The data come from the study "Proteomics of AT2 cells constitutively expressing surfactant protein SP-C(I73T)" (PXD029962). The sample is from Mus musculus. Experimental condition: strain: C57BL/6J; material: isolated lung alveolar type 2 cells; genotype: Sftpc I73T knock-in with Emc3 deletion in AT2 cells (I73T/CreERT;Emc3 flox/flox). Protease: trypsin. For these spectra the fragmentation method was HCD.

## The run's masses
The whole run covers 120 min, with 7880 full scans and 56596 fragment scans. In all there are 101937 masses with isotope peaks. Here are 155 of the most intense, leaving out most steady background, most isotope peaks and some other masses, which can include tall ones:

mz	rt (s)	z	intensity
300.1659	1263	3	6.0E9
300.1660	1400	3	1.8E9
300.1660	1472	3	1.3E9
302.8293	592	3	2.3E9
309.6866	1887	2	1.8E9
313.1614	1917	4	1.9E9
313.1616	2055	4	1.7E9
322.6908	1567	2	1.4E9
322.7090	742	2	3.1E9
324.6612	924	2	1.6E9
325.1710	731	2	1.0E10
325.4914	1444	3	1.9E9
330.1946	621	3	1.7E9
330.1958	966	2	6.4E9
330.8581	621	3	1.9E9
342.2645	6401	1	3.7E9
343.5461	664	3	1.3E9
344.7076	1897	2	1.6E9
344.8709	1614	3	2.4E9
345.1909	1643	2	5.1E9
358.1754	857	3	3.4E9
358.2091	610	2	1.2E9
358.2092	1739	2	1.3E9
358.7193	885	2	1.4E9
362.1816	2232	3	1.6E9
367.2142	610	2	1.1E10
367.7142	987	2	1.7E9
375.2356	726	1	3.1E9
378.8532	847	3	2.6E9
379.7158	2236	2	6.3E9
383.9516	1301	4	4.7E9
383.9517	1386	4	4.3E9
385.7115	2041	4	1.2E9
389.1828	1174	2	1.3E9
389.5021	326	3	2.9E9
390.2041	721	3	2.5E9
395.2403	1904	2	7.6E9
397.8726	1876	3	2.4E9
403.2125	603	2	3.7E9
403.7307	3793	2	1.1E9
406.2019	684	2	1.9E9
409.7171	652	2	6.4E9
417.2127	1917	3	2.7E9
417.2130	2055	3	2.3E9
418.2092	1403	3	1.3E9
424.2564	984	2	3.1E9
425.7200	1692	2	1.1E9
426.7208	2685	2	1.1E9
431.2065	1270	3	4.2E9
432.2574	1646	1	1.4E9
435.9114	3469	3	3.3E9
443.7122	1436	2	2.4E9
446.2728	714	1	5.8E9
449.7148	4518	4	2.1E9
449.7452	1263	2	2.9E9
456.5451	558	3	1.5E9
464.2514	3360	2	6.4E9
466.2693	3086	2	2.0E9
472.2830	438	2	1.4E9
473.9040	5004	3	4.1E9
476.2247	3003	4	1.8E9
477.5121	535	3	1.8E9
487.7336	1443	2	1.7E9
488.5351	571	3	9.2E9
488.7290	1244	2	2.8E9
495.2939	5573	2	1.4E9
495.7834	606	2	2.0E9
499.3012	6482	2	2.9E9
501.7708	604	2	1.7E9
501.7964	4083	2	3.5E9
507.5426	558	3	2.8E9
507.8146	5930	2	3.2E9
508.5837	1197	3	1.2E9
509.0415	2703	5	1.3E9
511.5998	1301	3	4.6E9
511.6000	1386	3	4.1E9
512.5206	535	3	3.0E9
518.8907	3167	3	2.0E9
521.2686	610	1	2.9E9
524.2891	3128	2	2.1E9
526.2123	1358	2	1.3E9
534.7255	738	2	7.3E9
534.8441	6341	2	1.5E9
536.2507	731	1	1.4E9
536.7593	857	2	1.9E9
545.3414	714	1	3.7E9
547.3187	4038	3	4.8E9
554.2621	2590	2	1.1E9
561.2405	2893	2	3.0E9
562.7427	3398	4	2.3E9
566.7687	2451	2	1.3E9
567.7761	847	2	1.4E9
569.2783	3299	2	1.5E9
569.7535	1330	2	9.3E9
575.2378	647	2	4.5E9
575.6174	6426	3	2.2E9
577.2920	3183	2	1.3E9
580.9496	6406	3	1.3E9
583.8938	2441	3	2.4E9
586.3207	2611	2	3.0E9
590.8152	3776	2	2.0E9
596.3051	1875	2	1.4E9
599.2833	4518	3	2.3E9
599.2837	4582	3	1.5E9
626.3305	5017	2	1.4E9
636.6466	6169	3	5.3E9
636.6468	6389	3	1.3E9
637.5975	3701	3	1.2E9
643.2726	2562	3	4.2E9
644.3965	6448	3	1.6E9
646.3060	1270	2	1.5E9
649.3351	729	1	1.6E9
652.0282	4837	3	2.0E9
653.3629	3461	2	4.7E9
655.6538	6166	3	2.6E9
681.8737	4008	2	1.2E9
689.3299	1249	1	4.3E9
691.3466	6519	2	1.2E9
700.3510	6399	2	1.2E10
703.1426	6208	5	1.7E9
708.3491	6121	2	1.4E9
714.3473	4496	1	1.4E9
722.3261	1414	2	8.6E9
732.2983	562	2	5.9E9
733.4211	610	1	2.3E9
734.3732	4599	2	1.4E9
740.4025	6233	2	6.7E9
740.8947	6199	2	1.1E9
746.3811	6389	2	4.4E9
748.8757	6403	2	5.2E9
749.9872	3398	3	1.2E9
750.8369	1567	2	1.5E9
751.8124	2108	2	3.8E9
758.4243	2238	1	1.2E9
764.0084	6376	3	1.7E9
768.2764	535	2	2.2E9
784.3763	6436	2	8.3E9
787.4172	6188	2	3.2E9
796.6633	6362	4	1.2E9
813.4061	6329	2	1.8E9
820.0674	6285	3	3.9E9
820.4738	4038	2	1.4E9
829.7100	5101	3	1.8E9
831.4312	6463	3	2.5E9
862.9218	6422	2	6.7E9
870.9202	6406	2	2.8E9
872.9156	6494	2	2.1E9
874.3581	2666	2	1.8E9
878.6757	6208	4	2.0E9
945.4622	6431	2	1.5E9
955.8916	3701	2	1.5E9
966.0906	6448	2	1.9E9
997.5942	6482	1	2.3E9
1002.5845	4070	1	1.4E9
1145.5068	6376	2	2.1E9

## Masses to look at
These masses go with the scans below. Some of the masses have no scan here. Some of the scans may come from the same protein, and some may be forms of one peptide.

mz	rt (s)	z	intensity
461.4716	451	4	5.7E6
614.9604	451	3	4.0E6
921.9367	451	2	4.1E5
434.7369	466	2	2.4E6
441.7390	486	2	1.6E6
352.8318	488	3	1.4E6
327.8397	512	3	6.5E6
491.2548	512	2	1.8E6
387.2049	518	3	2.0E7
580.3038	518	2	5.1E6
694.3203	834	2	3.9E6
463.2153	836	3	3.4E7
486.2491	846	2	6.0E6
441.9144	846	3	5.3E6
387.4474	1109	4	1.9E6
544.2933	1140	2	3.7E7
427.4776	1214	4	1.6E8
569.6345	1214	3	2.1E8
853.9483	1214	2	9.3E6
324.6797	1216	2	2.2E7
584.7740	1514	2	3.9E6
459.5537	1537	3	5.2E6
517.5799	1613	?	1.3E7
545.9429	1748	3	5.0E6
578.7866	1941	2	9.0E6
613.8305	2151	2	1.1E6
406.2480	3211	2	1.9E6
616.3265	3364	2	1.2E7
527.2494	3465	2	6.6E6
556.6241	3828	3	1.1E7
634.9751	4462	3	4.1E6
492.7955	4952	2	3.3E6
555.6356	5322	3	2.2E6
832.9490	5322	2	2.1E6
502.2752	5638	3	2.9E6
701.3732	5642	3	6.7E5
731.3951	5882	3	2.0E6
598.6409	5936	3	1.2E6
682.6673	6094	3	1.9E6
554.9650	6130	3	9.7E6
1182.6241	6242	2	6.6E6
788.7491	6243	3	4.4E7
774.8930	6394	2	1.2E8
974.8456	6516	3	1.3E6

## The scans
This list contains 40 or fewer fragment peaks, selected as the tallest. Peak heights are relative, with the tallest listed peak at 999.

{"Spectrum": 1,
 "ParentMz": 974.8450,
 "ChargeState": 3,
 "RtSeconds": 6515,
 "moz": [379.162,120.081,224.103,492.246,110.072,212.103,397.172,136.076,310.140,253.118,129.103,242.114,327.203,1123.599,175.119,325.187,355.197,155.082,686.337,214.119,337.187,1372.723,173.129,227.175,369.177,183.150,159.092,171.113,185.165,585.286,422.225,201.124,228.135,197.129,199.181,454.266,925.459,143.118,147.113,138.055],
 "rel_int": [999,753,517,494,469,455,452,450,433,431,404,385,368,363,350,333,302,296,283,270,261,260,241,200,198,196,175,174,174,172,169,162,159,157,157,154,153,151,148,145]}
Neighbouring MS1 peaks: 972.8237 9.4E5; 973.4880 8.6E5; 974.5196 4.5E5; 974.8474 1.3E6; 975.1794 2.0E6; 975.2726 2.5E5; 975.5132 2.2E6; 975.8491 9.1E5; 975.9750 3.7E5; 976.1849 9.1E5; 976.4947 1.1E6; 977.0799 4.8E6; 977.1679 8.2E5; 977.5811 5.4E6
Candidate: unknown

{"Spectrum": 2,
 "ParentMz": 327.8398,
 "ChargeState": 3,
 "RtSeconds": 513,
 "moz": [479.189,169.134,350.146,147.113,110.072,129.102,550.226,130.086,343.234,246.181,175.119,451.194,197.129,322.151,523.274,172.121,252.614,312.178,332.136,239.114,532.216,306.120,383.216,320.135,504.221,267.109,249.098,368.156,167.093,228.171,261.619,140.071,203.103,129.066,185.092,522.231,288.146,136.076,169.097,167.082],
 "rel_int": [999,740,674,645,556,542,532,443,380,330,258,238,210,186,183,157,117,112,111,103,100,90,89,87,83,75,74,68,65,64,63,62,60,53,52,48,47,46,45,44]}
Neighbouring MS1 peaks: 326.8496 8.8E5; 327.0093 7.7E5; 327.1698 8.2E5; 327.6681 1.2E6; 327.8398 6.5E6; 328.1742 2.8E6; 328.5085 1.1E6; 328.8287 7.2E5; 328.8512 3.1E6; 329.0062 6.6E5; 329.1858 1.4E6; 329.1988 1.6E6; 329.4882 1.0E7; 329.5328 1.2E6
Candidate: ETHEAAPVK
Match confidence: 0.98
Protein: Hexokinase-2 (Hk2, O08528)
Interpreted peaks: 110.072 -> imm. H, 129.102 -> y1-H2O, 130.086 -> y1-NH3, 147.113 -> y1, 169.097 -> internal AP, 169.134 -> internal PV-CO, 172.121 -> y3(2+), 197.129 -> internal PV, 203.103 -> a2, 228.171 -> y2-H2O, 239.114 -> internal TH, 246.181 -> y2, 249.098 -> internal HE-H2O, 267.109 -> internal HE, 343.234 -> y3, 350.146 -> b3-H2O, 368.156 -> b3, 479.189 -> b4-H2O, 550.226 -> b5-H2O

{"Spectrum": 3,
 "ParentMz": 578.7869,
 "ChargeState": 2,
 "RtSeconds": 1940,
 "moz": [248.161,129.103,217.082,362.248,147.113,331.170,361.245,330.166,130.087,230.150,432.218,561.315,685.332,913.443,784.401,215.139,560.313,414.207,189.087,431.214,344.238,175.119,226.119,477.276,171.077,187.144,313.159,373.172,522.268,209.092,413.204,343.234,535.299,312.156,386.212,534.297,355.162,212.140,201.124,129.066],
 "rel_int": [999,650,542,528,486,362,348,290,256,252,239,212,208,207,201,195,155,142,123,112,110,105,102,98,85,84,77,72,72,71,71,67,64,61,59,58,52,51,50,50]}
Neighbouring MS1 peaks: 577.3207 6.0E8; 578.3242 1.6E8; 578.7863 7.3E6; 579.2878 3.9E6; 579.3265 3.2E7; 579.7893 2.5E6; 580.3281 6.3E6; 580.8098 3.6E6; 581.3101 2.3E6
Candidate: DKEVYFAER
Match confidence: 0.90
Protein: Cysteine-rich protein 1 (Crip1, P63254)
Interpreted peaks: 175.119 -> y1, 226.119 -> b2-H2O, 355.162 -> b3-H2O, 373.172 -> b3, 522.268 -> y4, 685.332 -> y5, 784.401 -> y6, 913.443 -> y7

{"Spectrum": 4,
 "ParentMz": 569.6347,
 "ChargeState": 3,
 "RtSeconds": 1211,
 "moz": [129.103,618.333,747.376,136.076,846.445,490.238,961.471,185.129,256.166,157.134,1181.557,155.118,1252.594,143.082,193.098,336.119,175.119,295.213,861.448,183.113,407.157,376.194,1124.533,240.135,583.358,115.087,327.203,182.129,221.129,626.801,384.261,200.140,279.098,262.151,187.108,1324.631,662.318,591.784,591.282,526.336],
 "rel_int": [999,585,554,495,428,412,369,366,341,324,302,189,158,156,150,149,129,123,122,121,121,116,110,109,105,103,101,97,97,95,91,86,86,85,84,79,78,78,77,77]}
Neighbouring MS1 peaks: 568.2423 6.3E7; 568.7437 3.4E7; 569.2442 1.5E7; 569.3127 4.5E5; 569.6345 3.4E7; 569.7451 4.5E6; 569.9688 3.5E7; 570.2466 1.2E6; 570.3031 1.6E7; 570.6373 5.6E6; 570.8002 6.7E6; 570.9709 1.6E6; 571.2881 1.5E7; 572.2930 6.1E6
Candidate: KALAAAGYDVEKNNSR
Match confidence: 0.99
Protein: Histone H1.2 (H1-2, P15864) (or a close relative)
Interpreted peaks: 115.087 -> internal AA-CO, 136.076 -> imm. Y, 143.082 -> internal AA, 157.134 -> internal AL-CO, 175.119 -> y1, 182.129 -> b2-H2O, 183.113 -> b2-NH3, 185.129 -> internal AL, 200.140 -> b2, 256.166 -> internal ALA, 262.151 -> y2, 279.098 -> internal YD, 295.213 -> b3-H2O, 327.203 -> internal ALAA, 336.119 -> internal GYD, 376.194 -> y3, 384.261 -> b4, 407.157 -> internal AGYD, 490.238 -> y4, 526.336 -> b6, 583.358 -> b7, 591.282 -> y10(2+), 591.784 -> y10(2+) 13C, 618.333 -> y5, 626.801 -> y11(2+), 662.318 -> y12(2+), 747.376 -> y6, 846.445 -> y7, 861.448 -> b9, 961.471 -> y8, 1124.533 -> y9, 1181.557 -> y10, 1252.594 -> y11

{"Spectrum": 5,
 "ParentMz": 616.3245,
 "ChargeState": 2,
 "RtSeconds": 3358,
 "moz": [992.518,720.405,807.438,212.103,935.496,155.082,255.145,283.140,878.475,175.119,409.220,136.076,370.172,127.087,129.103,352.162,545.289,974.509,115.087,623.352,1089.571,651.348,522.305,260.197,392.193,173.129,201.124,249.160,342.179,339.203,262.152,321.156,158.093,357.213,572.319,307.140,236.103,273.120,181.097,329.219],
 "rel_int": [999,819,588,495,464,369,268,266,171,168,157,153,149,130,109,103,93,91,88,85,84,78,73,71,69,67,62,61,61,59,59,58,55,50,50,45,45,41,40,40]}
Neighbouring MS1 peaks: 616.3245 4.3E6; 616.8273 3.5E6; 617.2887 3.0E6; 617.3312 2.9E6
Candidate: AAPGGASPTIFSR
Match confidence: 0.99
Protein: Adenosine 5'-monophosphoramidase HINT2 (Hint2, Q9D0S9)
Interpreted peaks: 115.087 -> a2, 127.087 -> internal PG-CO, 155.082 -> internal PG, 158.093 -> y1-NH3, 175.119 -> y1, 212.103 -> internal PGG, 262.152 -> y2, 273.120 -> internal GGAS, 283.140 -> internal APGG, 370.172 -> internal PGGAS, 392.193 -> y3-NH3, 409.220 -> y3, 522.305 -> y4, 545.289 -> y11(2+), 623.352 -> y5, 720.405 -> y6, 807.438 -> y7, 878.475 -> y8, 935.496 -> y9, 974.509 -> y10-H2O, 992.518 -> y10, 1089.571 -> y11

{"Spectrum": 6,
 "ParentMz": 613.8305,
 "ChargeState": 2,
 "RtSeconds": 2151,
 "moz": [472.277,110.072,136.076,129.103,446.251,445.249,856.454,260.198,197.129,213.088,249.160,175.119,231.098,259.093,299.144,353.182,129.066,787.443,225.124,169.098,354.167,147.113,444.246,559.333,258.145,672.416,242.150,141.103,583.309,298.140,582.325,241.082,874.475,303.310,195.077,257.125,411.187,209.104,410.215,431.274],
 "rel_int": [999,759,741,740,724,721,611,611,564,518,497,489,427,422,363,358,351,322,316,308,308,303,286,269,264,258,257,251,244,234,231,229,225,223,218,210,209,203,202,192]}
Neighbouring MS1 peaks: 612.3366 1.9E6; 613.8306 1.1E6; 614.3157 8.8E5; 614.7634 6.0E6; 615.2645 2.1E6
Candidate: (pyro)-QLQSDLQQKR
Match confidence: 0.99
Protein: Ras GTPase-activating-like protein IQGAP1 (Iqgap1, Q9JKF1)
Interpreted peaks: 175.119 -> y1, 197.129 -> a2, 225.124 -> b2, 353.182 -> b3, 431.274 -> y3, 559.333 -> y4, 672.416 -> y5, 787.443 -> y6, 874.475 -> y7

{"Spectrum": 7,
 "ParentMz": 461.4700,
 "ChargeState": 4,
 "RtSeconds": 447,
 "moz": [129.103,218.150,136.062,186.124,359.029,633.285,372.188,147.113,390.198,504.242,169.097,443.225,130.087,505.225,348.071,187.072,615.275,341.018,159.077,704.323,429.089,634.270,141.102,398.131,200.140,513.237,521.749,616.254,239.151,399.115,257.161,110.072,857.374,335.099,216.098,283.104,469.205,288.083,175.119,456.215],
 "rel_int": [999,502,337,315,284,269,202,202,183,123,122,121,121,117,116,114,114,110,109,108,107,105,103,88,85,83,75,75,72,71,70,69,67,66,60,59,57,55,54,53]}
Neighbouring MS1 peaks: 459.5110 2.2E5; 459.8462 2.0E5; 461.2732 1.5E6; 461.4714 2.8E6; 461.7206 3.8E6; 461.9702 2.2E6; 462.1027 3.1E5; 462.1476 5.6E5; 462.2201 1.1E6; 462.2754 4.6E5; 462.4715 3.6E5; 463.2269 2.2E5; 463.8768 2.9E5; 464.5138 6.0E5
Candidate: GKADAGKDANNPAENGDAK
Match confidence: 0.99
Protein: Non-histone chromosomal protein HMG-17 (Hmgn2, P09602)
Interpreted peaks: 129.103 -> y1-H2O, 130.087 -> y1-NH3, 147.113 -> y1, 159.077 -> internal AD-CO, 169.097 -> b2-NH3, 186.124 -> b2, 187.072 -> internal AD, 200.140 -> y2-H2O, 218.150 -> y2, 239.151 -> b3-H2O, 257.161 -> b3, 372.188 -> b4, 390.198 -> y4, 443.225 -> b5, 456.215 -> b10-NH3(2+), 469.205 -> internal PAENG, 504.242 -> y5, 513.237 -> b11-NH3(2+), 521.749 -> b11(2+), 615.275 -> y6-H2O, 616.254 -> y6-NH3, 633.285 -> y6, 704.323 -> y7

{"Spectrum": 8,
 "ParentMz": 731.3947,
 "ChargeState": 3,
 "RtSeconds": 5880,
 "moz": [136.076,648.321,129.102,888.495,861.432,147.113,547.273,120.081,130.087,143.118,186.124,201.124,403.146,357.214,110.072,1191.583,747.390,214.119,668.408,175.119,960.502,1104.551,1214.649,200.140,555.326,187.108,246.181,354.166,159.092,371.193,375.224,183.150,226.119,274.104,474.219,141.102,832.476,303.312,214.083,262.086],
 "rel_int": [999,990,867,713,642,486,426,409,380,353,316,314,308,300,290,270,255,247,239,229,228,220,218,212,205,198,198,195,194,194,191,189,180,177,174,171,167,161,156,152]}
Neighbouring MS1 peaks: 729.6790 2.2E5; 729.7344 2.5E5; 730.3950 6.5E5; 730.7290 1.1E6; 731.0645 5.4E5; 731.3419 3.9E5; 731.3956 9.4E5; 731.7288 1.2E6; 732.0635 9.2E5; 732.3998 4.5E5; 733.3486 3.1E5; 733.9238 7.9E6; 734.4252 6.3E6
Candidate: KAGLANLYGISGSVNVTGDEVK
Match confidence: 0.99
Protein: Fructose-1,6-bisphosphatase isozyme 2 (Fbp2, P70695)
Interpreted peaks: 120.081 -> b3-H2O(2+), 129.102 -> y1-H2O, 130.087 -> y1-NH3, 136.076 -> imm. Y, 147.113 -> y1, 186.124 -> internal VN-CO, 187.108 -> internal SV, 200.140 -> b2, 201.124 -> internal IS, 214.119 -> internal VN, 246.181 -> y2, 274.104 -> internal TGD, 357.214 -> y3-H2O, 375.224 -> y3, 403.146 -> internal TGDE, 547.273 -> y5, 555.326 -> b6, 648.321 -> y6, 668.408 -> b7, 747.390 -> y7, 861.432 -> y8, 888.495 -> b9, 960.502 -> y9, 1104.551 -> y11, 1191.583 -> y12, 1214.649 -> b13-H2O

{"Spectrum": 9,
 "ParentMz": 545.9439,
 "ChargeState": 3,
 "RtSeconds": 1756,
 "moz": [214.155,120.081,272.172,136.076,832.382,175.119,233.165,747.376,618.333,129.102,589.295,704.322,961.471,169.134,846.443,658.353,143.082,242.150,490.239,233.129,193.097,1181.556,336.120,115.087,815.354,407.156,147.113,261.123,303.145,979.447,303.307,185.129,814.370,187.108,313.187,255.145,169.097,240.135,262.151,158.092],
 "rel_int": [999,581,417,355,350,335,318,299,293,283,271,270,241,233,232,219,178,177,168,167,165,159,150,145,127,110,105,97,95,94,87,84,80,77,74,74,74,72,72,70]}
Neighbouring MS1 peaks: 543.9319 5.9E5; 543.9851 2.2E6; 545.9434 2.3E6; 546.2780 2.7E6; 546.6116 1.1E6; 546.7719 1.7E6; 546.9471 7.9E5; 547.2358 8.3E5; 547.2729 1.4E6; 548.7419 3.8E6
Compared with scan 4, this peptide measures about 71.07 Da lighter. Shared peaks include scan 4's y1, y2, y4, y5, y6, y7, y8 and y10. Shifted by that mass: scan 4's b4 to 313.187 (b3 here).
Candidate: (cam)-ALAAAGYDVEKNNSR
Match confidence: 0.70
Competing matches: something unlisted, 0.30
Protein: Histone H1.2 (H1-2, P15864) (or a close relative), if the peptide is right
Interpreted peaks: 115.087 -> internal AA-CO, 136.076 -> imm. Y, 143.082 -> internal AA, 158.092 -> y1-NH3, 175.119 -> y1, 185.129 -> internal LA, 214.155 -> a2, 242.150 -> b2, 262.151 -> y2, 313.187 -> b3, 336.120 -> internal GYD, 407.156 -> internal AGYD, 490.239 -> y4, 618.333 -> y5, 747.376 -> y6, 846.443 -> y7, 961.471 -> y8, 1181.556 -> y10

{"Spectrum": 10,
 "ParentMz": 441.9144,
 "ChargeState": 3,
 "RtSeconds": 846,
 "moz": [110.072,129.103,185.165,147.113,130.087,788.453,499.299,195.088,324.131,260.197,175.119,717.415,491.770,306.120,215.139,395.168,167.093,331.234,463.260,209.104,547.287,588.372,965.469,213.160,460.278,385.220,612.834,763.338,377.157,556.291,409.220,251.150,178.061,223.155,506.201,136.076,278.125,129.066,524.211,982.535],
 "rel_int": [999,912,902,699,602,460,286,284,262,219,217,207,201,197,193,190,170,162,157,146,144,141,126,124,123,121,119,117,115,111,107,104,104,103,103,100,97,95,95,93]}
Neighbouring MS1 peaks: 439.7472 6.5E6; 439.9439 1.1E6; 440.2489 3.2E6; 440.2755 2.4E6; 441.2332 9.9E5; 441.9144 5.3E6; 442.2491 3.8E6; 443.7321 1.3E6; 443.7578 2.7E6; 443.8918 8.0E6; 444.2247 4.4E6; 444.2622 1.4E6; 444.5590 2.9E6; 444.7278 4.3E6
Candidate: VLEGHAEKEALK
Match confidence: 0.99
Protein: Lupus La protein homolog (Ssb, P32067)
Interpreted peaks: 110.072 -> imm. H, 129.103 -> y1-H2O, 130.087 -> y1-NH3, 147.113 -> y1, 167.093 -> internal GH-CO, 185.165 -> a2, 195.088 -> internal GH, 209.104 -> internal HA, 213.160 -> b2, 260.197 -> y2, 306.120 -> internal EGH-H2O, 324.131 -> internal EGH, 331.234 -> y3, 395.168 -> internal EGHA, 460.278 -> y4, 463.260 -> y8(2+), 491.770 -> y9(2+), 547.287 -> y10-H2O(2+), 556.291 -> y10(2+), 588.372 -> y5, 612.834 -> y11(2+), 717.415 -> y6, 788.453 -> y7, 982.535 -> y9

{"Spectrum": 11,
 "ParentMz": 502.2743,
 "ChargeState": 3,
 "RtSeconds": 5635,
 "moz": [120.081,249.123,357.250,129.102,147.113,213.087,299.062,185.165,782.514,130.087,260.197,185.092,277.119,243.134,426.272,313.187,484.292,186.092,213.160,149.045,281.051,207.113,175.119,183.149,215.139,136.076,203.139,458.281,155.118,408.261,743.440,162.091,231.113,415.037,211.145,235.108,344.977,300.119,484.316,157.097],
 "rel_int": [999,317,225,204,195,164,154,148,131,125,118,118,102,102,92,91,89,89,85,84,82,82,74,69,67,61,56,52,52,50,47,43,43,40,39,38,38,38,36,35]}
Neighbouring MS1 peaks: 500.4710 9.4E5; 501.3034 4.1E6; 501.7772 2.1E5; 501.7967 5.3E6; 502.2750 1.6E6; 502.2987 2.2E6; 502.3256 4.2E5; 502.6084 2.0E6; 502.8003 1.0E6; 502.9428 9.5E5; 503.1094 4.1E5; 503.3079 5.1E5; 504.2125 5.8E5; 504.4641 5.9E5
Candidate: FEFSPDPSKIPIK
Match confidence: 0.90
Protein: Cytochrome P450 4B1 (Cyp4b1, Q64462)
Interpreted peaks: 120.081 -> imm. F, 129.102 -> y1-H2O, 130.087 -> y1-NH3, 147.113 -> y1, 157.097 -> internal SP-CO, 183.149 -> internal IP-CO, 185.092 -> internal SP, 207.113 -> internal FS-CO, 211.145 -> internal IP, 213.087 -> internal PD, 235.108 -> internal FS, 249.123 -> a2, 260.197 -> y2, 277.119 -> b2, 300.119 -> internal SPD, 313.187 -> internal PSK, 357.250 -> y3, 426.272 -> internal PSKI, 782.514 -> y7

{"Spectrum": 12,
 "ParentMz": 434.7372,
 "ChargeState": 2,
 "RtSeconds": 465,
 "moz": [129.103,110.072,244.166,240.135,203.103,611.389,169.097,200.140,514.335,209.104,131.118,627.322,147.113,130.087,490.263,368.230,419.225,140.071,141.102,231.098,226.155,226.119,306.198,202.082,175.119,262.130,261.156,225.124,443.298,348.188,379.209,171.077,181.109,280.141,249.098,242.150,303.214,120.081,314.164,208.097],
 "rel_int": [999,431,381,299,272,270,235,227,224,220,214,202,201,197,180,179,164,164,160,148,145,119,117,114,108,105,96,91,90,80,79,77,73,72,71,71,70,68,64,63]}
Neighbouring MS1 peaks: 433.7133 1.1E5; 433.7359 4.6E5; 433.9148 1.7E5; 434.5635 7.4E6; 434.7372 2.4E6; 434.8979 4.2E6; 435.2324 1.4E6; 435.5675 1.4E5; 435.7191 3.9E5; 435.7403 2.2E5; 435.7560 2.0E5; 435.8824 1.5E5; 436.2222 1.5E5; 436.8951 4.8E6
Candidate: LQHAASNK
Match confidence: 0.99
Protein: Ras GTPase-activating-like protein IQGAP1 (Iqgap1, Q9JKF1) (or a close relative)
Interpreted peaks: 110.072 -> imm. H, 129.103 -> y1-H2O, 130.087 -> y1-NH3, 147.113 -> y1, 225.124 -> b2-NH3, 242.150 -> b2, 261.156 -> y2, 280.141 -> internal HAA, 314.164 -> y6(2+), 348.188 -> y3, 379.209 -> b3, 419.225 -> y4, 490.263 -> y5, 627.322 -> y6

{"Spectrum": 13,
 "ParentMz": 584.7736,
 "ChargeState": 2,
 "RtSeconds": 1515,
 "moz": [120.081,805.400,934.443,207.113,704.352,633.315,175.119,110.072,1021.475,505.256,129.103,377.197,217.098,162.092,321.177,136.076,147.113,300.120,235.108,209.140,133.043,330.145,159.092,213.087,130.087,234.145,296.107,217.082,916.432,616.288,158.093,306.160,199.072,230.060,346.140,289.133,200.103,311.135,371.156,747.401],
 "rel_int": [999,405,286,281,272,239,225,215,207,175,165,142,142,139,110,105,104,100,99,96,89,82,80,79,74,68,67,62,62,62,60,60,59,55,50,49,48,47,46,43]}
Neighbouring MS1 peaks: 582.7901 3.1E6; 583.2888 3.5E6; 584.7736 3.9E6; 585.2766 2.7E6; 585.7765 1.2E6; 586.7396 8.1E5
Candidate: FSETAQQAMR
Match confidence: 0.99
Protein: Lysosomal alpha-glucosidase (Gaa, P70699)
Interpreted peaks: 120.081 -> imm. F, 158.093 -> y1-NH3, 175.119 -> y1, 199.072 -> internal SE-H2O, 200.103 -> internal AQ, 207.113 -> a2, 217.082 -> internal SE, 217.098 -> b2-H2O, 235.108 -> b2, 289.133 -> y2-NH3, 306.160 -> y2, 346.140 -> b3-H2O, 377.197 -> y3, 505.256 -> y4, 616.288 -> y5-NH3, 633.315 -> y5, 704.352 -> y6, 805.400 -> y7, 916.432 -> y8-H2O, 934.443 -> y8, 1021.475 -> y9

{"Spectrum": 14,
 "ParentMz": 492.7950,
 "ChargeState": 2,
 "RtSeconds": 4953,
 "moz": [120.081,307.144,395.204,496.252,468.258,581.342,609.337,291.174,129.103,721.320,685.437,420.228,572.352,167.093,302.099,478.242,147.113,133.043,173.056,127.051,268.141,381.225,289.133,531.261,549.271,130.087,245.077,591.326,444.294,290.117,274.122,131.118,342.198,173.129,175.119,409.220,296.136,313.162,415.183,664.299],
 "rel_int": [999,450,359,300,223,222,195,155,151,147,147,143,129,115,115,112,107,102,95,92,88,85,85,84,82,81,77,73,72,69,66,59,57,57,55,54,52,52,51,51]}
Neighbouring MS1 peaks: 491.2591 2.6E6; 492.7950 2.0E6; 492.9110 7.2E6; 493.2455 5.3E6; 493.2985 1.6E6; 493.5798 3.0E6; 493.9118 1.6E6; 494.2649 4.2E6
Candidate: ADILQVGLR
Match confidence: 0.90
Protein: Polyadenylate-binding protein-interacting protein 1 (Paip1, Q8VE62)
Interpreted peaks: 175.119 -> y1, 444.294 -> y4, 572.352 -> y5, 685.437 -> y6

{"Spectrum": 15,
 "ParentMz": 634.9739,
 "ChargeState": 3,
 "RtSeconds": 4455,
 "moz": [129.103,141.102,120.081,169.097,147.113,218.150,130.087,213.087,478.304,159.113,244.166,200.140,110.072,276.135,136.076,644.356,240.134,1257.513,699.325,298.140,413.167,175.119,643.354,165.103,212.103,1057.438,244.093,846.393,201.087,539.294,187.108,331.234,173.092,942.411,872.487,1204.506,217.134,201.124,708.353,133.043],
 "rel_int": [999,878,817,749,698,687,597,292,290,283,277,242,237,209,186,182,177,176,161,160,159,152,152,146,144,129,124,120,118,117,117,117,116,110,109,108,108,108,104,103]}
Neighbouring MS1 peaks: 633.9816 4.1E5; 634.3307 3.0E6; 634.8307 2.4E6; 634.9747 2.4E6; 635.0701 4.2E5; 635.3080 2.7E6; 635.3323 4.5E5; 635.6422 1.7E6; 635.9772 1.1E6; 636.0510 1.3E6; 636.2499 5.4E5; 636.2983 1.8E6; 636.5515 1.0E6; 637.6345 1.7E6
Candidate: APAEDQDC(cam)GRLPDFIAK
Match confidence: 0.90
Protein: Sortilin (Sort1, Q6PHU5)
Interpreted peaks: 120.081 -> imm. F, 129.103 -> y1-H2O, 130.087 -> y1-NH3, 133.043 -> imm. C(cam), 141.102 -> a2, 147.113 -> y1, 169.097 -> b2, 173.092 -> internal AE-CO, 200.140 -> y2-H2O, 201.087 -> internal AE, 201.124 -> y2-NH3, 213.087 -> internal PD, 218.150 -> y2, 240.134 -> b3, 244.093 -> internal DQ, 298.140 -> internal PAE, 331.234 -> y3, 413.167 -> internal PAED, 478.304 -> y4

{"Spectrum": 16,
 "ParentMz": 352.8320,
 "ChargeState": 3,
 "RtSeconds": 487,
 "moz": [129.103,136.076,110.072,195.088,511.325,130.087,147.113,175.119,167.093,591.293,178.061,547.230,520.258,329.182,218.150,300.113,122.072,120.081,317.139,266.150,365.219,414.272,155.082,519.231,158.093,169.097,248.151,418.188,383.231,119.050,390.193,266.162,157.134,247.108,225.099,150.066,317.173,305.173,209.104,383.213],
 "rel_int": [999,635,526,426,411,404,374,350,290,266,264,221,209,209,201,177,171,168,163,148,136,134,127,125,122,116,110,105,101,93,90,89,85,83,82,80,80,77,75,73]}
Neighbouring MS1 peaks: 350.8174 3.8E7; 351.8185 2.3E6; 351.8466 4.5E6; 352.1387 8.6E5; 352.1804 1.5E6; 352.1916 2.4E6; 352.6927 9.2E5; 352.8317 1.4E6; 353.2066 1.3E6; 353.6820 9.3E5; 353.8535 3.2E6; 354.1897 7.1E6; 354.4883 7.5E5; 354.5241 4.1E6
Candidate: C(cam)RTEYEAK
Match confidence: 0.99
Protein: Polyadenylate-binding protein-interacting protein 1 (Paip1, Q8VE62)
Interpreted peaks: 129.103 -> y1-H2O, 130.087 -> y1-NH3, 136.076 -> imm. Y, 147.113 -> y1, 150.066 -> b2-H2O(2+), 218.150 -> y2, 300.113 -> b2-NH3, 317.139 -> b2, 329.182 -> y3-H2O, 390.193 -> a3, 418.188 -> b3, 547.230 -> b4

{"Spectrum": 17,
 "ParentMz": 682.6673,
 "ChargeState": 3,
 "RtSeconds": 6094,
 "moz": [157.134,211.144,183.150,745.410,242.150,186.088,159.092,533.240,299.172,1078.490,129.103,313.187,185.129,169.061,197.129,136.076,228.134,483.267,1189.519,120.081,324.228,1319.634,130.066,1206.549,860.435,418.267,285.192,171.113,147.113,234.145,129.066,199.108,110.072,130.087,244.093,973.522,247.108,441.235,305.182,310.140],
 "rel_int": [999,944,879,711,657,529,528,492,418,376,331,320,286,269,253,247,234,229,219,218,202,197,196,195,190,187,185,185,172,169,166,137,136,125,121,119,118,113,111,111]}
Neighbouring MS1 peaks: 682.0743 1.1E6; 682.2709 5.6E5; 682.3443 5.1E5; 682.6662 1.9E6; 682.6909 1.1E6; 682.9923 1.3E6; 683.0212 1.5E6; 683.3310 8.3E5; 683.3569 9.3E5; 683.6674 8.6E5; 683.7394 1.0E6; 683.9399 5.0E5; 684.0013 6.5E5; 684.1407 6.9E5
Candidate: GQLGSSNDWQLDPTELASK
Match confidence: 0.99
Protein: Kynurenine--oxoglutarate transaminase 1 (Kyat1, Q8BTY1)
Interpreted peaks: 129.103 -> y1-H2O, 130.087 -> y1-NH3, 147.113 -> y1, 159.092 -> imm. W, 169.061 -> b2-NH3, 186.088 -> b2, 234.145 -> y2, 299.172 -> b3, 305.182 -> y3, 418.267 -> y4, 441.235 -> internal PTEL, 745.410 -> y7, 860.435 -> y8, 973.522 -> y9

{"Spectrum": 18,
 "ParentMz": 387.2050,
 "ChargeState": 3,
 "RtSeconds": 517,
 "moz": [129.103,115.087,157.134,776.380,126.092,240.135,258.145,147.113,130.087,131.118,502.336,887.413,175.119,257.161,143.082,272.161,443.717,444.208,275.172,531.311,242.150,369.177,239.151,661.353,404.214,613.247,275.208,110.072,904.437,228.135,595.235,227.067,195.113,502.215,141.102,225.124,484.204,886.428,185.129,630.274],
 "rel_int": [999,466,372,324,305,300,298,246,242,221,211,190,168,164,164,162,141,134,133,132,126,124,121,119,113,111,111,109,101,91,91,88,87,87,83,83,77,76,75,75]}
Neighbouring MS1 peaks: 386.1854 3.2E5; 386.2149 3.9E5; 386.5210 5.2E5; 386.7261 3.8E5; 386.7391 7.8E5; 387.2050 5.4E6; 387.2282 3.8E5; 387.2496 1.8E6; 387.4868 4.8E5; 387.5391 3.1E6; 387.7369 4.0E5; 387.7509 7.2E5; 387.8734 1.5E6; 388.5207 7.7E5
Candidate: AALQDEKEQK
Match confidence: 0.99
Protein: Cytochrome P450 4B1 (Cyp4b1, Q64462)
Interpreted peaks: 115.087 -> a2, 129.103 -> y1-H2O, 130.087 -> y1-NH3, 143.082 -> b2, 147.113 -> y1, 257.161 -> y2-H2O, 258.145 -> y2-NH3, 275.172 -> y2, 404.214 -> y3, 443.717 -> y7-H2O(2+), 444.208 -> y7-NH3(2+), 502.215 -> internal DEKE, 661.353 -> y5, 776.380 -> y6, 886.428 -> y7-H2O, 887.413 -> y7-NH3, 904.437 -> y7

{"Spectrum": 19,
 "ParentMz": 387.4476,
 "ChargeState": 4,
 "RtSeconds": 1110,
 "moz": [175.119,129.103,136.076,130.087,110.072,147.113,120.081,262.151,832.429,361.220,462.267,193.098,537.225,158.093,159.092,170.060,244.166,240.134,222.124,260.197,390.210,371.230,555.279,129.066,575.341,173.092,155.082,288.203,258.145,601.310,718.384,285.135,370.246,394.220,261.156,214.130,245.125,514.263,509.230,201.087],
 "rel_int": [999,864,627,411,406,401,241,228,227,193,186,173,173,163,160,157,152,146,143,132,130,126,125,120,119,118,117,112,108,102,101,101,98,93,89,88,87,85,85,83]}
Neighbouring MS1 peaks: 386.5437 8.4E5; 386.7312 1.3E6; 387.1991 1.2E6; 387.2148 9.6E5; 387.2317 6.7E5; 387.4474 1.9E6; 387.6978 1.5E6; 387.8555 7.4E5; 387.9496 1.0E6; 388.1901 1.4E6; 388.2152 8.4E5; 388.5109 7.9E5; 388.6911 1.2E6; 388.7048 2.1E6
Candidate: LTTDFHNAEKTNR
Match confidence: 0.90
Protein: Transferrin receptor protein 1 (Tfrc, Q62351)
Interpreted peaks: 110.072 -> imm. H, 120.081 -> imm. F, 158.093 -> y1-NH3, 175.119 -> y1, 240.134 -> y6(3+), 390.210 -> y3, 718.384 -> y6, 832.429 -> y7

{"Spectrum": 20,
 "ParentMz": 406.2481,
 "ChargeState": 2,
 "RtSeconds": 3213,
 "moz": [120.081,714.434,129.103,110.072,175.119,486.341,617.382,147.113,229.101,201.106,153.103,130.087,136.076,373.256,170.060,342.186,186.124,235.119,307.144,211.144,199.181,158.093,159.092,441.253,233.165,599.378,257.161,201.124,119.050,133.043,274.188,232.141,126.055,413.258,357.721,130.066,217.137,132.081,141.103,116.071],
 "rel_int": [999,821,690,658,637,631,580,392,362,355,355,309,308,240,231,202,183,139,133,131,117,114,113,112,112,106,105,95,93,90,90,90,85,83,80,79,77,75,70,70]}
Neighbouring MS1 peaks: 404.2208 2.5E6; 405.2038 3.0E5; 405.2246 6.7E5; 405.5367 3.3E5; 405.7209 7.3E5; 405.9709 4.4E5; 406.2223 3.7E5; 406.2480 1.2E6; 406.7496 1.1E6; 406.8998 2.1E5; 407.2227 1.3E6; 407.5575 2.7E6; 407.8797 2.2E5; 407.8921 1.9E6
Candidate: PPMIVVR
Match confidence: 0.99
Protein: Ras GTPase-activating-like protein IQGAP1 (Iqgap1, Q9JKF1)
Interpreted peaks: 158.093 -> y1-NH3, 175.119 -> y1, 257.161 -> y2-NH3, 274.188 -> y2, 342.186 -> internal PMI, 357.721 -> y6(2+), 373.256 -> y3, 441.253 -> internal PMIV, 486.341 -> y4, 617.382 -> y5, 714.434 -> y6

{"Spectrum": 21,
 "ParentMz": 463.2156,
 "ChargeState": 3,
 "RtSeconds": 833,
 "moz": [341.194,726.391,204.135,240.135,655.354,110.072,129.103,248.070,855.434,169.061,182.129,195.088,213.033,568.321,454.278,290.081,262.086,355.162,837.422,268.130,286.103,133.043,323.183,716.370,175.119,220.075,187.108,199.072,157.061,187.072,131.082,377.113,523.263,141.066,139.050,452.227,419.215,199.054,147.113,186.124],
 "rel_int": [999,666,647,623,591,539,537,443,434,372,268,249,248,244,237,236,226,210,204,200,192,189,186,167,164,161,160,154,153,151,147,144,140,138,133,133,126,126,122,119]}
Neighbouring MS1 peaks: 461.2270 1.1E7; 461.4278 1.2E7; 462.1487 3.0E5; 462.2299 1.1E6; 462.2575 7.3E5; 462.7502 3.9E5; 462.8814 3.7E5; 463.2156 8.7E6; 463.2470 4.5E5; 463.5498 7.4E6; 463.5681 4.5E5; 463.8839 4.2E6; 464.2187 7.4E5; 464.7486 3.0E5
Candidate: EGVSC(cam)EASNIHGK
Match confidence: 0.99
Protein: Basal cell adhesion molecule (Bcam, Q9R069)
Interpreted peaks: 110.072 -> imm. H, 129.103 -> y1-H2O, 133.043 -> imm. C(cam), 147.113 -> y1, 169.061 -> b2-H2O, 186.124 -> y2-H2O, 187.072 -> b2, 187.108 -> y2-NH3, 195.088 -> internal HG, 204.135 -> y2, 220.075 -> internal SC(cam)-CO, 248.070 -> internal SC(cam), 262.086 -> internal C(cam)E-CO, 268.130 -> b3-H2O, 290.081 -> internal C(cam)E, 323.183 -> y3-H2O, 341.194 -> y3, 355.162 -> b4-H2O, 377.113 -> internal SC(cam)E, 419.215 -> y8-H2O(2+), 452.227 -> internal SNIH, 454.278 -> y4, 568.321 -> y5, 655.354 -> y6, 726.391 -> y7, 837.422 -> y8-H2O, 855.434 -> y8

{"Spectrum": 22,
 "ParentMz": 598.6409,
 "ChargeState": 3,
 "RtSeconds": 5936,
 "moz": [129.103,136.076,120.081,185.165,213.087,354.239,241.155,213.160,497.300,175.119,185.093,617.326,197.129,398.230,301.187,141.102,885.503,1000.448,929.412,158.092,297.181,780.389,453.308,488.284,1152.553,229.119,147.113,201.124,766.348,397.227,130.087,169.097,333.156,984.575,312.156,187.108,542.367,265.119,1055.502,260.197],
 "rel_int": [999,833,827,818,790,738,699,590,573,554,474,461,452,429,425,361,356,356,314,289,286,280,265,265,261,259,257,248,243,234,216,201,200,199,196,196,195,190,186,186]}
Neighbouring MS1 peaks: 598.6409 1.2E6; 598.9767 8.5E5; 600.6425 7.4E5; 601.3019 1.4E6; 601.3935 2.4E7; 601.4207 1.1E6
Candidate: VLFANPPSSTYEEALR
Match confidence: 0.90
Protein: Regulator of microtubule dynamics protein 1 (Rmdn1, Q9DCV4)
Interpreted peaks: 120.081 -> imm. F, 136.076 -> imm. Y, 158.092 -> y1-NH3, 175.119 -> y1, 185.165 -> a2, 213.160 -> b2, 333.156 -> internal FAN, 488.284 -> y4, 617.326 -> y5, 780.389 -> y6, 1055.502 -> y9, 1152.553 -> y10

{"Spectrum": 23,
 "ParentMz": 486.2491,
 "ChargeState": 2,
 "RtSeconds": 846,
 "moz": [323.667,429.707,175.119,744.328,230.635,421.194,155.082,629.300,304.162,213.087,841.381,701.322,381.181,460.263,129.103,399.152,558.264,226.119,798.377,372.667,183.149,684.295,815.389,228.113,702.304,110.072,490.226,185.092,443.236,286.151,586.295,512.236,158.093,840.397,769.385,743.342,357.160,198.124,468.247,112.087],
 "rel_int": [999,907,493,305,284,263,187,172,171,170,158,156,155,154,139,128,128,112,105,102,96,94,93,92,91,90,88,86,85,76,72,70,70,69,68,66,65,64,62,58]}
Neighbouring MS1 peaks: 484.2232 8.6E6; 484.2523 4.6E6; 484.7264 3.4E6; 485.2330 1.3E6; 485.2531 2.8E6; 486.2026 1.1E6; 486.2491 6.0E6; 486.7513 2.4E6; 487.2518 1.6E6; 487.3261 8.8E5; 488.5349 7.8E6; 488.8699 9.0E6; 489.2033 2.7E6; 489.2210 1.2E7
Candidate: LPDADRER
Match confidence: 0.99
Protein: Alpha-actinin-4 (Actn4, P57780)
Interpreted peaks: 112.087 -> imm. R-NH3, 158.093 -> y1-NH3, 175.119 -> y1, 183.149 -> a2, 185.092 -> internal PD-CO, 213.087 -> internal PD, 286.151 -> y2-H2O, 304.162 -> y2, 323.667 -> y5(2+), 372.667 -> y6-NH3(2+), 381.181 -> y6(2+), 399.152 -> internal PDAD, 421.194 -> y7-NH3(2+), 429.707 -> y7(2+), 443.236 -> y3-NH3, 460.263 -> y3, 512.236 -> b5, 558.264 -> y4-NH3, 629.300 -> y5-NH3, 684.295 -> internal PDADRE, 743.342 -> y6-H2O, 744.328 -> y6-NH3, 840.397 -> y7-H2O, 841.381 -> y7-NH3

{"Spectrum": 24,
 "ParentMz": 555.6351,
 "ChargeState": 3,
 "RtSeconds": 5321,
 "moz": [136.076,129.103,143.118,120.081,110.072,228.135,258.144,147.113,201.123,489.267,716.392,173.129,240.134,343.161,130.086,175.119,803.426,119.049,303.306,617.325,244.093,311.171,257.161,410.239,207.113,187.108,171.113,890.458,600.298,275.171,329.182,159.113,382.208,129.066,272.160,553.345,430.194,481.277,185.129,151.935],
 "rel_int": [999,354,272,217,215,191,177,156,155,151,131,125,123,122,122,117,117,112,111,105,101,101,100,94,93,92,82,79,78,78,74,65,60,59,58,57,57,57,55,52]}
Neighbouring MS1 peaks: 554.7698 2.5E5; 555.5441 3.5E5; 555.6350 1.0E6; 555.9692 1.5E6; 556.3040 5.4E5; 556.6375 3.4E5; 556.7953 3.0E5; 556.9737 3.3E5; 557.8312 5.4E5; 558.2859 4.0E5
Candidate: VAGISLAYSSVQDVQK
Match confidence: 0.99
Protein: ADP-ribosylhydrolase ARH3 (Adprs, Q8CG72)
Interpreted peaks: 129.066 -> internal AG, 129.103 -> y1-H2O, 130.086 -> y1-NH3, 136.076 -> imm. Y, 143.118 -> a2, 147.113 -> y1, 159.113 -> internal SV-CO, 171.113 -> b2, 173.129 -> internal IS-CO, 185.129 -> internal LA, 187.108 -> internal SV, 201.123 -> internal IS, 228.135 -> b3, 244.093 -> internal QD, 257.161 -> y2-H2O, 258.144 -> y2-NH3, 272.160 -> internal SLA, 275.171 -> y2, 329.182 -> internal AGIS, 343.161 -> internal VQD, 410.239 -> b5-H2O, 430.194 -> internal SVQD, 489.267 -> y4, 600.298 -> y5-NH3, 617.325 -> y5, 716.392 -> y6, 803.426 -> y7, 890.458 -> y8

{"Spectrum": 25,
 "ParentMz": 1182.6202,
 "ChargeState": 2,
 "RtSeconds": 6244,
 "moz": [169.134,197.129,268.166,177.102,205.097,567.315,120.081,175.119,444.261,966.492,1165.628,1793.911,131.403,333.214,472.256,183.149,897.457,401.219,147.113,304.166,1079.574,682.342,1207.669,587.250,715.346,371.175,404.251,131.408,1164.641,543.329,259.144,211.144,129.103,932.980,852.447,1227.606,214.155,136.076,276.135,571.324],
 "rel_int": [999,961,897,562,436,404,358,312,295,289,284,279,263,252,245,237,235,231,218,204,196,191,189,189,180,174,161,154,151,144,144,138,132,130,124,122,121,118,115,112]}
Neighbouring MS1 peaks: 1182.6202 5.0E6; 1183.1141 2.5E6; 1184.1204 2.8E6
Candidate: GFVPVAPIC(cam)TDKINAVDYASVK
Match confidence: 0.99
Protein: Putative protein-lysine deacylase ABHD14B (Abhd14b, Q8VCR7)
Interpreted peaks: 120.081 -> imm. F, 129.103 -> y1-H2O, 136.076 -> imm. Y, 147.113 -> y1, 169.134 -> internal VP-CO, 177.102 -> a2, 183.149 -> internal PI-CO, 197.129 -> internal VP, 205.097 -> b2, 211.144 -> internal PI, 268.166 -> internal PVA, 304.166 -> b3, 333.214 -> y3, 371.175 -> internal PIC(cam), 401.219 -> b4, 404.251 -> y4, 543.329 -> a6, 567.315 -> y5, 571.324 -> b6, 587.250 -> internal PIC(cam)TD, 682.342 -> y6, 715.346 -> internal PIC(cam)TDK, 852.447 -> y8, 897.457 -> y16(2+), 932.980 -> y17(2+), 966.492 -> y9, 1079.574 -> y10, 1207.669 -> y11, 1793.911 -> y16

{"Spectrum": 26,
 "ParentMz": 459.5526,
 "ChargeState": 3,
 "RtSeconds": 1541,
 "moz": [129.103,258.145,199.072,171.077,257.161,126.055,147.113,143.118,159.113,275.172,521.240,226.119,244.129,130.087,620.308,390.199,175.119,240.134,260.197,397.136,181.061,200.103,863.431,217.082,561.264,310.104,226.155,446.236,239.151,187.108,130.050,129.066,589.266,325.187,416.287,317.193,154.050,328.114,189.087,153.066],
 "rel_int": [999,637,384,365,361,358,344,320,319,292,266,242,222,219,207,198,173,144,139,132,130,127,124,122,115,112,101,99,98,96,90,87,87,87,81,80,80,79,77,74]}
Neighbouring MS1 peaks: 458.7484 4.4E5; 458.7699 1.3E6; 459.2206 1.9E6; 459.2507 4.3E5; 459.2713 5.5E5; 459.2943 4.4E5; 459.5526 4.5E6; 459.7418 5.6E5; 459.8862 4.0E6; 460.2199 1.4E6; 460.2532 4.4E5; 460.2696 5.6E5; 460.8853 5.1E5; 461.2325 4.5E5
Candidate: ES(-h2o)ESVDKVMDQK
Match confidence: 0.30
Competing matches: ESE(-h2o)SVDKVMDQK, 0.30; E(-h2o)SESVDKVMDQK, 0.15; ESES(-h2o)VDKVMDQK, 0.10
The doubt is over which residue is modified.
Protein: Heterogeneous nuclear ribonucleoprotein D0 (Hnrnpd, Q60668)
Interpreted peaks (first sequence): 129.103 -> y1-H2O, 130.087 -> y1-NH3, 147.113 -> y1, 159.113 -> internal SV-CO, 171.077 -> a2, 181.061 -> b2-H2O, 187.108 -> internal SV, 189.087 -> internal ES-CO, 199.072 -> b2, 217.082 -> internal ES, 244.129 -> internal DK, 257.161 -> y2-H2O, 258.145 -> y2-NH3, 275.172 -> y2, 310.104 -> b3-H2O, 328.114 -> b3, 390.199 -> y3, 397.136 -> b4-H2O, 521.240 -> y4, 620.308 -> y5, 863.431 -> y7

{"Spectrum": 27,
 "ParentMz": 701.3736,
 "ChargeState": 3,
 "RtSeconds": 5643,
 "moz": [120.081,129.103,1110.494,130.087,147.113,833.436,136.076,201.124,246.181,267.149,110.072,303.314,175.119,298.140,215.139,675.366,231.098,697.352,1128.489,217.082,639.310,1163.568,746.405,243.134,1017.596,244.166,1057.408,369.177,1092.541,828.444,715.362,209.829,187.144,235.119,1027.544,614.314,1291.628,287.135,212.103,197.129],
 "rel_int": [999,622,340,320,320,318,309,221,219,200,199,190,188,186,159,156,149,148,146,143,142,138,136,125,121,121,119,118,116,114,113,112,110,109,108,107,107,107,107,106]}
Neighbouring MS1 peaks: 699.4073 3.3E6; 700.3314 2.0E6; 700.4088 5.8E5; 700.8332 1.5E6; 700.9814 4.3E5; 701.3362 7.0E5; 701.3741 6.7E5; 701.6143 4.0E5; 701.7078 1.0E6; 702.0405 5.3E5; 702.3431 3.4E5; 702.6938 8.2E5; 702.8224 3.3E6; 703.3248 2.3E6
Candidate: KEEVQTLQAELSAAQTEVK
Match confidence: 0.99
Protein: Coiled-coil domain-containing protein 186 (Ccdc186, Q8C9S4)
Interpreted peaks: 129.103 -> y1-H2O, 130.087 -> y1-NH3, 147.113 -> y1, 235.119 -> b4-NH3(2+), 246.181 -> y2, 369.177 -> b3-H2O, 614.314 -> b5, 675.366 -> y6, 697.352 -> b6-H2O, 715.362 -> b6, 746.405 -> y7, 828.444 -> b7, 833.436 -> y8, 1027.544 -> b9

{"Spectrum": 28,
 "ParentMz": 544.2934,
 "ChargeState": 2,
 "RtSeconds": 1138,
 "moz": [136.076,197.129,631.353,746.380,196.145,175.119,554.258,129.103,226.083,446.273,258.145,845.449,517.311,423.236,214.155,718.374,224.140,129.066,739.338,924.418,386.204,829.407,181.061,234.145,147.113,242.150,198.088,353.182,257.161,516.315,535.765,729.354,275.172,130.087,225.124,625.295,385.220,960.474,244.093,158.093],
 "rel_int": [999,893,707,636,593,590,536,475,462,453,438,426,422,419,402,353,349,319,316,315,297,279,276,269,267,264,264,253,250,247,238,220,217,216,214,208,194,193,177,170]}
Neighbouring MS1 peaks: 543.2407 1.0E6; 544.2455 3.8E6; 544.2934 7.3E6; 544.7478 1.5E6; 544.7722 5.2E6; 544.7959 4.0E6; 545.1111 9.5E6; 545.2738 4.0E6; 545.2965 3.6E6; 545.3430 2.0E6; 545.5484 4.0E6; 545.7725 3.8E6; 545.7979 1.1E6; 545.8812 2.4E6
Candidate: QLQSDLQQK
Match confidence: 0.99
Protein: Ras GTPase-activating-like protein IQGAP1 (Iqgap1, Q9JKF1)
Interpreted peaks: 129.103 -> y1-H2O, 130.087 -> y1-NH3, 147.113 -> y1, 214.155 -> a2, 224.140 -> b2-H2O, 225.124 -> b2-NH3, 242.150 -> b2, 257.161 -> y2-H2O, 258.145 -> y2-NH3, 275.172 -> y2, 353.182 -> b3-NH3, 385.220 -> y3-H2O, 386.204 -> y3-NH3, 516.315 -> y4, 554.258 -> b5-H2O, 718.374 -> y6, 829.407 -> y7-NH3
Probably co-isolated: QDVDNASLAR (2+), giving 175.119 -> y1, 244.093 -> b2, 446.273 -> y4, 517.311 -> y5, 631.353 -> y6, 746.380 -> y7, 845.449 -> y8, 960.474 -> y9

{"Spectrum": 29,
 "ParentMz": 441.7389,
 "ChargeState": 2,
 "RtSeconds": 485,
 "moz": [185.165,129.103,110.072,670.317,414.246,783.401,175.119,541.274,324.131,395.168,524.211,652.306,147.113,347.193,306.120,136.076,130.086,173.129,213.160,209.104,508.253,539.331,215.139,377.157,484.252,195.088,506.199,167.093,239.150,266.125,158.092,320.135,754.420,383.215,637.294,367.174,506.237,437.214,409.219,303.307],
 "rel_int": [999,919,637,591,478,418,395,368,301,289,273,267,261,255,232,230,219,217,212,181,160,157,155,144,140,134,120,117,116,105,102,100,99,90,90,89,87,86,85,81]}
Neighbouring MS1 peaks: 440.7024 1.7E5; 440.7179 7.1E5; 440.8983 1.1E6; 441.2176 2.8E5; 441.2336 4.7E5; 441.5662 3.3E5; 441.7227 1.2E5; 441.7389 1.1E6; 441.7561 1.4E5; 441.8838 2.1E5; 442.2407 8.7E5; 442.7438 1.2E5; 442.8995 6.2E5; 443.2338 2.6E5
Against scan 10, this peptide measures about 441.26 Da lighter. Shared peaks include scan 10's b2 and y1. Moved by the same mass: that scan's y7 to 347.193 (y3 here), y9 to 541.274 (y5 here).
Candidate: VLEGHAEK
Match confidence: 0.99
Protein: Lupus La protein homolog (Ssb, P32067)
Interpreted peaks: 110.072 -> imm. H, 129.103 -> y1-H2O, 130.086 -> y1-NH3, 147.113 -> y1, 167.093 -> internal GH-CO, 185.165 -> a2, 195.088 -> internal GH, 209.104 -> internal HA, 213.160 -> b2, 266.125 -> internal GHA, 306.120 -> internal EGH-H2O, 324.131 -> internal EGH, 347.193 -> y3, 395.168 -> internal EGHA, 437.214 -> internal LEGH, 484.252 -> y4, 541.274 -> y5, 652.306 -> y6-H2O, 670.317 -> y6, 783.401 -> y7

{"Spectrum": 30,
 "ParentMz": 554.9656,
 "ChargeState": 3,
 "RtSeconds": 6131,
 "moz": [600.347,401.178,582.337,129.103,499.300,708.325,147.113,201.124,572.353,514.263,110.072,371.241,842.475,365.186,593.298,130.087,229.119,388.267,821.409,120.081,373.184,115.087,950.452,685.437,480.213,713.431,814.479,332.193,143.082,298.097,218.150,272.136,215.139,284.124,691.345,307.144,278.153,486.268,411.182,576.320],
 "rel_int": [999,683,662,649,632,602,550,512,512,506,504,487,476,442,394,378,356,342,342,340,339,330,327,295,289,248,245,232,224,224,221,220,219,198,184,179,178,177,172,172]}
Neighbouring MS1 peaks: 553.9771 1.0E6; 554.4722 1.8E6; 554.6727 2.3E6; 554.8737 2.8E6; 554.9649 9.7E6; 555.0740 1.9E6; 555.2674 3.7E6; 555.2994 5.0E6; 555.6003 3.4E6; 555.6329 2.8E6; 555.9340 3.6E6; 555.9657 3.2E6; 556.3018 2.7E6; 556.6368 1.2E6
Candidate: RTLQTLEIDLDSMK
Match confidence: 0.99
Protein: Keratin, type I cytoskeletal 18 (Krt18, P05784) (or a close relative)
Interpreted peaks: 129.103 -> y1-H2O, 130.087 -> y1-NH3, 147.113 -> y1, 201.124 -> internal ID-CO, 215.139 -> internal TL, 229.119 -> internal ID, 278.153 -> y2, 365.186 -> y3, 371.241 -> b3, 480.213 -> y4, 499.300 -> b4, 572.353 -> a5, 582.337 -> b5-H2O, 593.298 -> y5, 600.347 -> b5, 685.437 -> a6, 708.325 -> y6, 713.431 -> b6, 814.479 -> a7, 821.409 -> y7, 842.475 -> b7, 950.452 -> y8

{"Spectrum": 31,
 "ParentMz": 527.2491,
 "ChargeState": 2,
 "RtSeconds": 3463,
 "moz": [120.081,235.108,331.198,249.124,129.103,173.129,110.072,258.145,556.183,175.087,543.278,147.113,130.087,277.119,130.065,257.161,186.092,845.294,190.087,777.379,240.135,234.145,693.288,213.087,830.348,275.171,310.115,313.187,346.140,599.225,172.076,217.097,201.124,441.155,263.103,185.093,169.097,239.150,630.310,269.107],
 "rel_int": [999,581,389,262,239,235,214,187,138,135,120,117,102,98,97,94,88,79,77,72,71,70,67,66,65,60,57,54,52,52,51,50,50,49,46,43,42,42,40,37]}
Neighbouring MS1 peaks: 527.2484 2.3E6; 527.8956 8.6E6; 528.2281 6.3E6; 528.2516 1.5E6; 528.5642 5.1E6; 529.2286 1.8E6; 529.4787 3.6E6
Against scan 11, the neutral mass is about 451.32 Da lighter. Recurring here: that scan's b2 and y1. Shifted by that mass: scan 11's y7 to 331.198 (y3 here).
Candidate: FEFSPDPSK
Match confidence: 0.99
Protein: Cytochrome P450 4B1 (Cyp4b1, Q64462)
Interpreted peaks: 120.081 -> imm. F, 129.103 -> y1-H2O, 130.087 -> y1-NH3, 147.113 -> y1, 185.093 -> internal SP, 213.087 -> internal PD, 217.097 -> internal FS-H2O, 234.145 -> y2, 235.108 -> internal FS, 249.124 -> a2, 277.119 -> b2, 313.187 -> y3-H2O, 331.198 -> y3, 543.278 -> y5, 630.310 -> y6, 777.379 -> y7

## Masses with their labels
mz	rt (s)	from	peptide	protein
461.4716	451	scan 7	GKADAGKDANNPAENGDAK	Hmgn2
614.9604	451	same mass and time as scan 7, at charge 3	GKADAGKDANNPAENGDAK	Hmgn2
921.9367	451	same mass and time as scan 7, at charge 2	GKADAGKDANNPAENGDAK	Hmgn2
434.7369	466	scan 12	LQHAASNK	Iqgap1 (or a close relative)
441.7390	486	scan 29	VLEGHAEK	Ssb
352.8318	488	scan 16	C(cam)RTEYEAK	Paip1
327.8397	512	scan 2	ETHEAAPVK	Hk2
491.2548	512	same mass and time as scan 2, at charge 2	ETHEAAPVK	Hk2
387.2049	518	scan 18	AALQDEKEQK	Cyp4b1
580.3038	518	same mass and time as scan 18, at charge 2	AALQDEKEQK	Cyp4b1
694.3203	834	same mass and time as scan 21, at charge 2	EGVSC(cam)EASNIHGK	Bcam
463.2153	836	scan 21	EGVSC(cam)EASNIHGK	Bcam
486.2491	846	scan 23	LPDADRER	Actn4
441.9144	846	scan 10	VLEGHAEKEALK	Ssb
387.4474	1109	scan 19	LTTDFHNAEKTNR	Tfrc
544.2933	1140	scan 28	QLQSDLQQK	Iqgap1
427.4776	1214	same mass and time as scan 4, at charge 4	KALAAAGYDVEKNNSR	H1-2 (or a close relative)
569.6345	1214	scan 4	KALAAAGYDVEKNNSR	H1-2 (or a close relative)
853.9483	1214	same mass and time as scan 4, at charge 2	KALAAAGYDVEKNNSR	H1-2 (or a close relative)
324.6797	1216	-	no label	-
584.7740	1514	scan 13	FSETAQQAMR	Gaa
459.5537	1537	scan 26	ES(-h2o)ESVDKVMDQK (site uncertain)	Hnrnpd
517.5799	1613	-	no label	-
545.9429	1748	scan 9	(cam)-ALAAAGYDVEKNNSR (uncertain)	H1-2 (or a close relative), if the peptide is right
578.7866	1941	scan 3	DKEVYFAER	Crip1
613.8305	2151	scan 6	(pyro)-QLQSDLQQKR	Iqgap1
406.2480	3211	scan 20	PPMIVVR	Iqgap1
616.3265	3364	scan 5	AAPGGASPTIFSR	Hint2
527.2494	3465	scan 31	FEFSPDPSK	Cyp4b1
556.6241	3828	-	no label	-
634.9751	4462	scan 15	APAEDQDC(cam)GRLPDFIAK	Sort1
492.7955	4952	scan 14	ADILQVGLR	Paip1
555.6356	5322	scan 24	VAGISLAYSSVQDVQK	Adprs
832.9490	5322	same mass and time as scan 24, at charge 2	VAGISLAYSSVQDVQK	Adprs
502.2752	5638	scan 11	FEFSPDPSKIPIK	Cyp4b1
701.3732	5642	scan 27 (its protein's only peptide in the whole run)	KEEVQTLQAELSAAQTEVK	Ccdc186 (rests on one peptide)
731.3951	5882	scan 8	KAGLANLYGISGSVNVTGDEVK	Fbp2
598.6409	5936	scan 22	VLFANPPSSTYEEALR	Rmdn1
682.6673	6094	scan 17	GQLGSSNDWQLDPTELASK	Kyat1
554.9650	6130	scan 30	RTLQTLEIDLDSMK	Krt18 (or a close relative)
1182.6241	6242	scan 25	GFVPVAPIC(cam)TDKINAVDYASVK	Abhd14b
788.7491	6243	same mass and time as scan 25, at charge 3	GFVPVAPIC(cam)TDKINAVDYASVK	Abhd14b
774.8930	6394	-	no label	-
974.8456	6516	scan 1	no label	-

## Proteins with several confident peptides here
- Scans 6, 12, 20 and 28: 4 peptides of Ras GTPase-activating-like protein IQGAP1 (Iqgap1, Q9JKF1). These scans cover residues 349-358, 864-870 and 1232-1239 of its 1657 residues. 1 of the peptides could also come from a close relative.
- Scans 10 and 29: 2 peptides of Lupus La protein homolog (Ssb, P32067). These scans cover residues 304-315 of its 415 residues.
- Scans 11, 18 and 31: 3 peptides of Cytochrome P450 4B1 (Cyp4b1, Q64462). These scans cover residues 266-275 and 474-486 of its 511 residues.
- Scans 14 and 16: 2 peptides of Polyadenylate-binding protein-interacting protein 1 (Paip1, Q8VE62). These scans cover residues 167-174 and 214-222 of its 400 residues.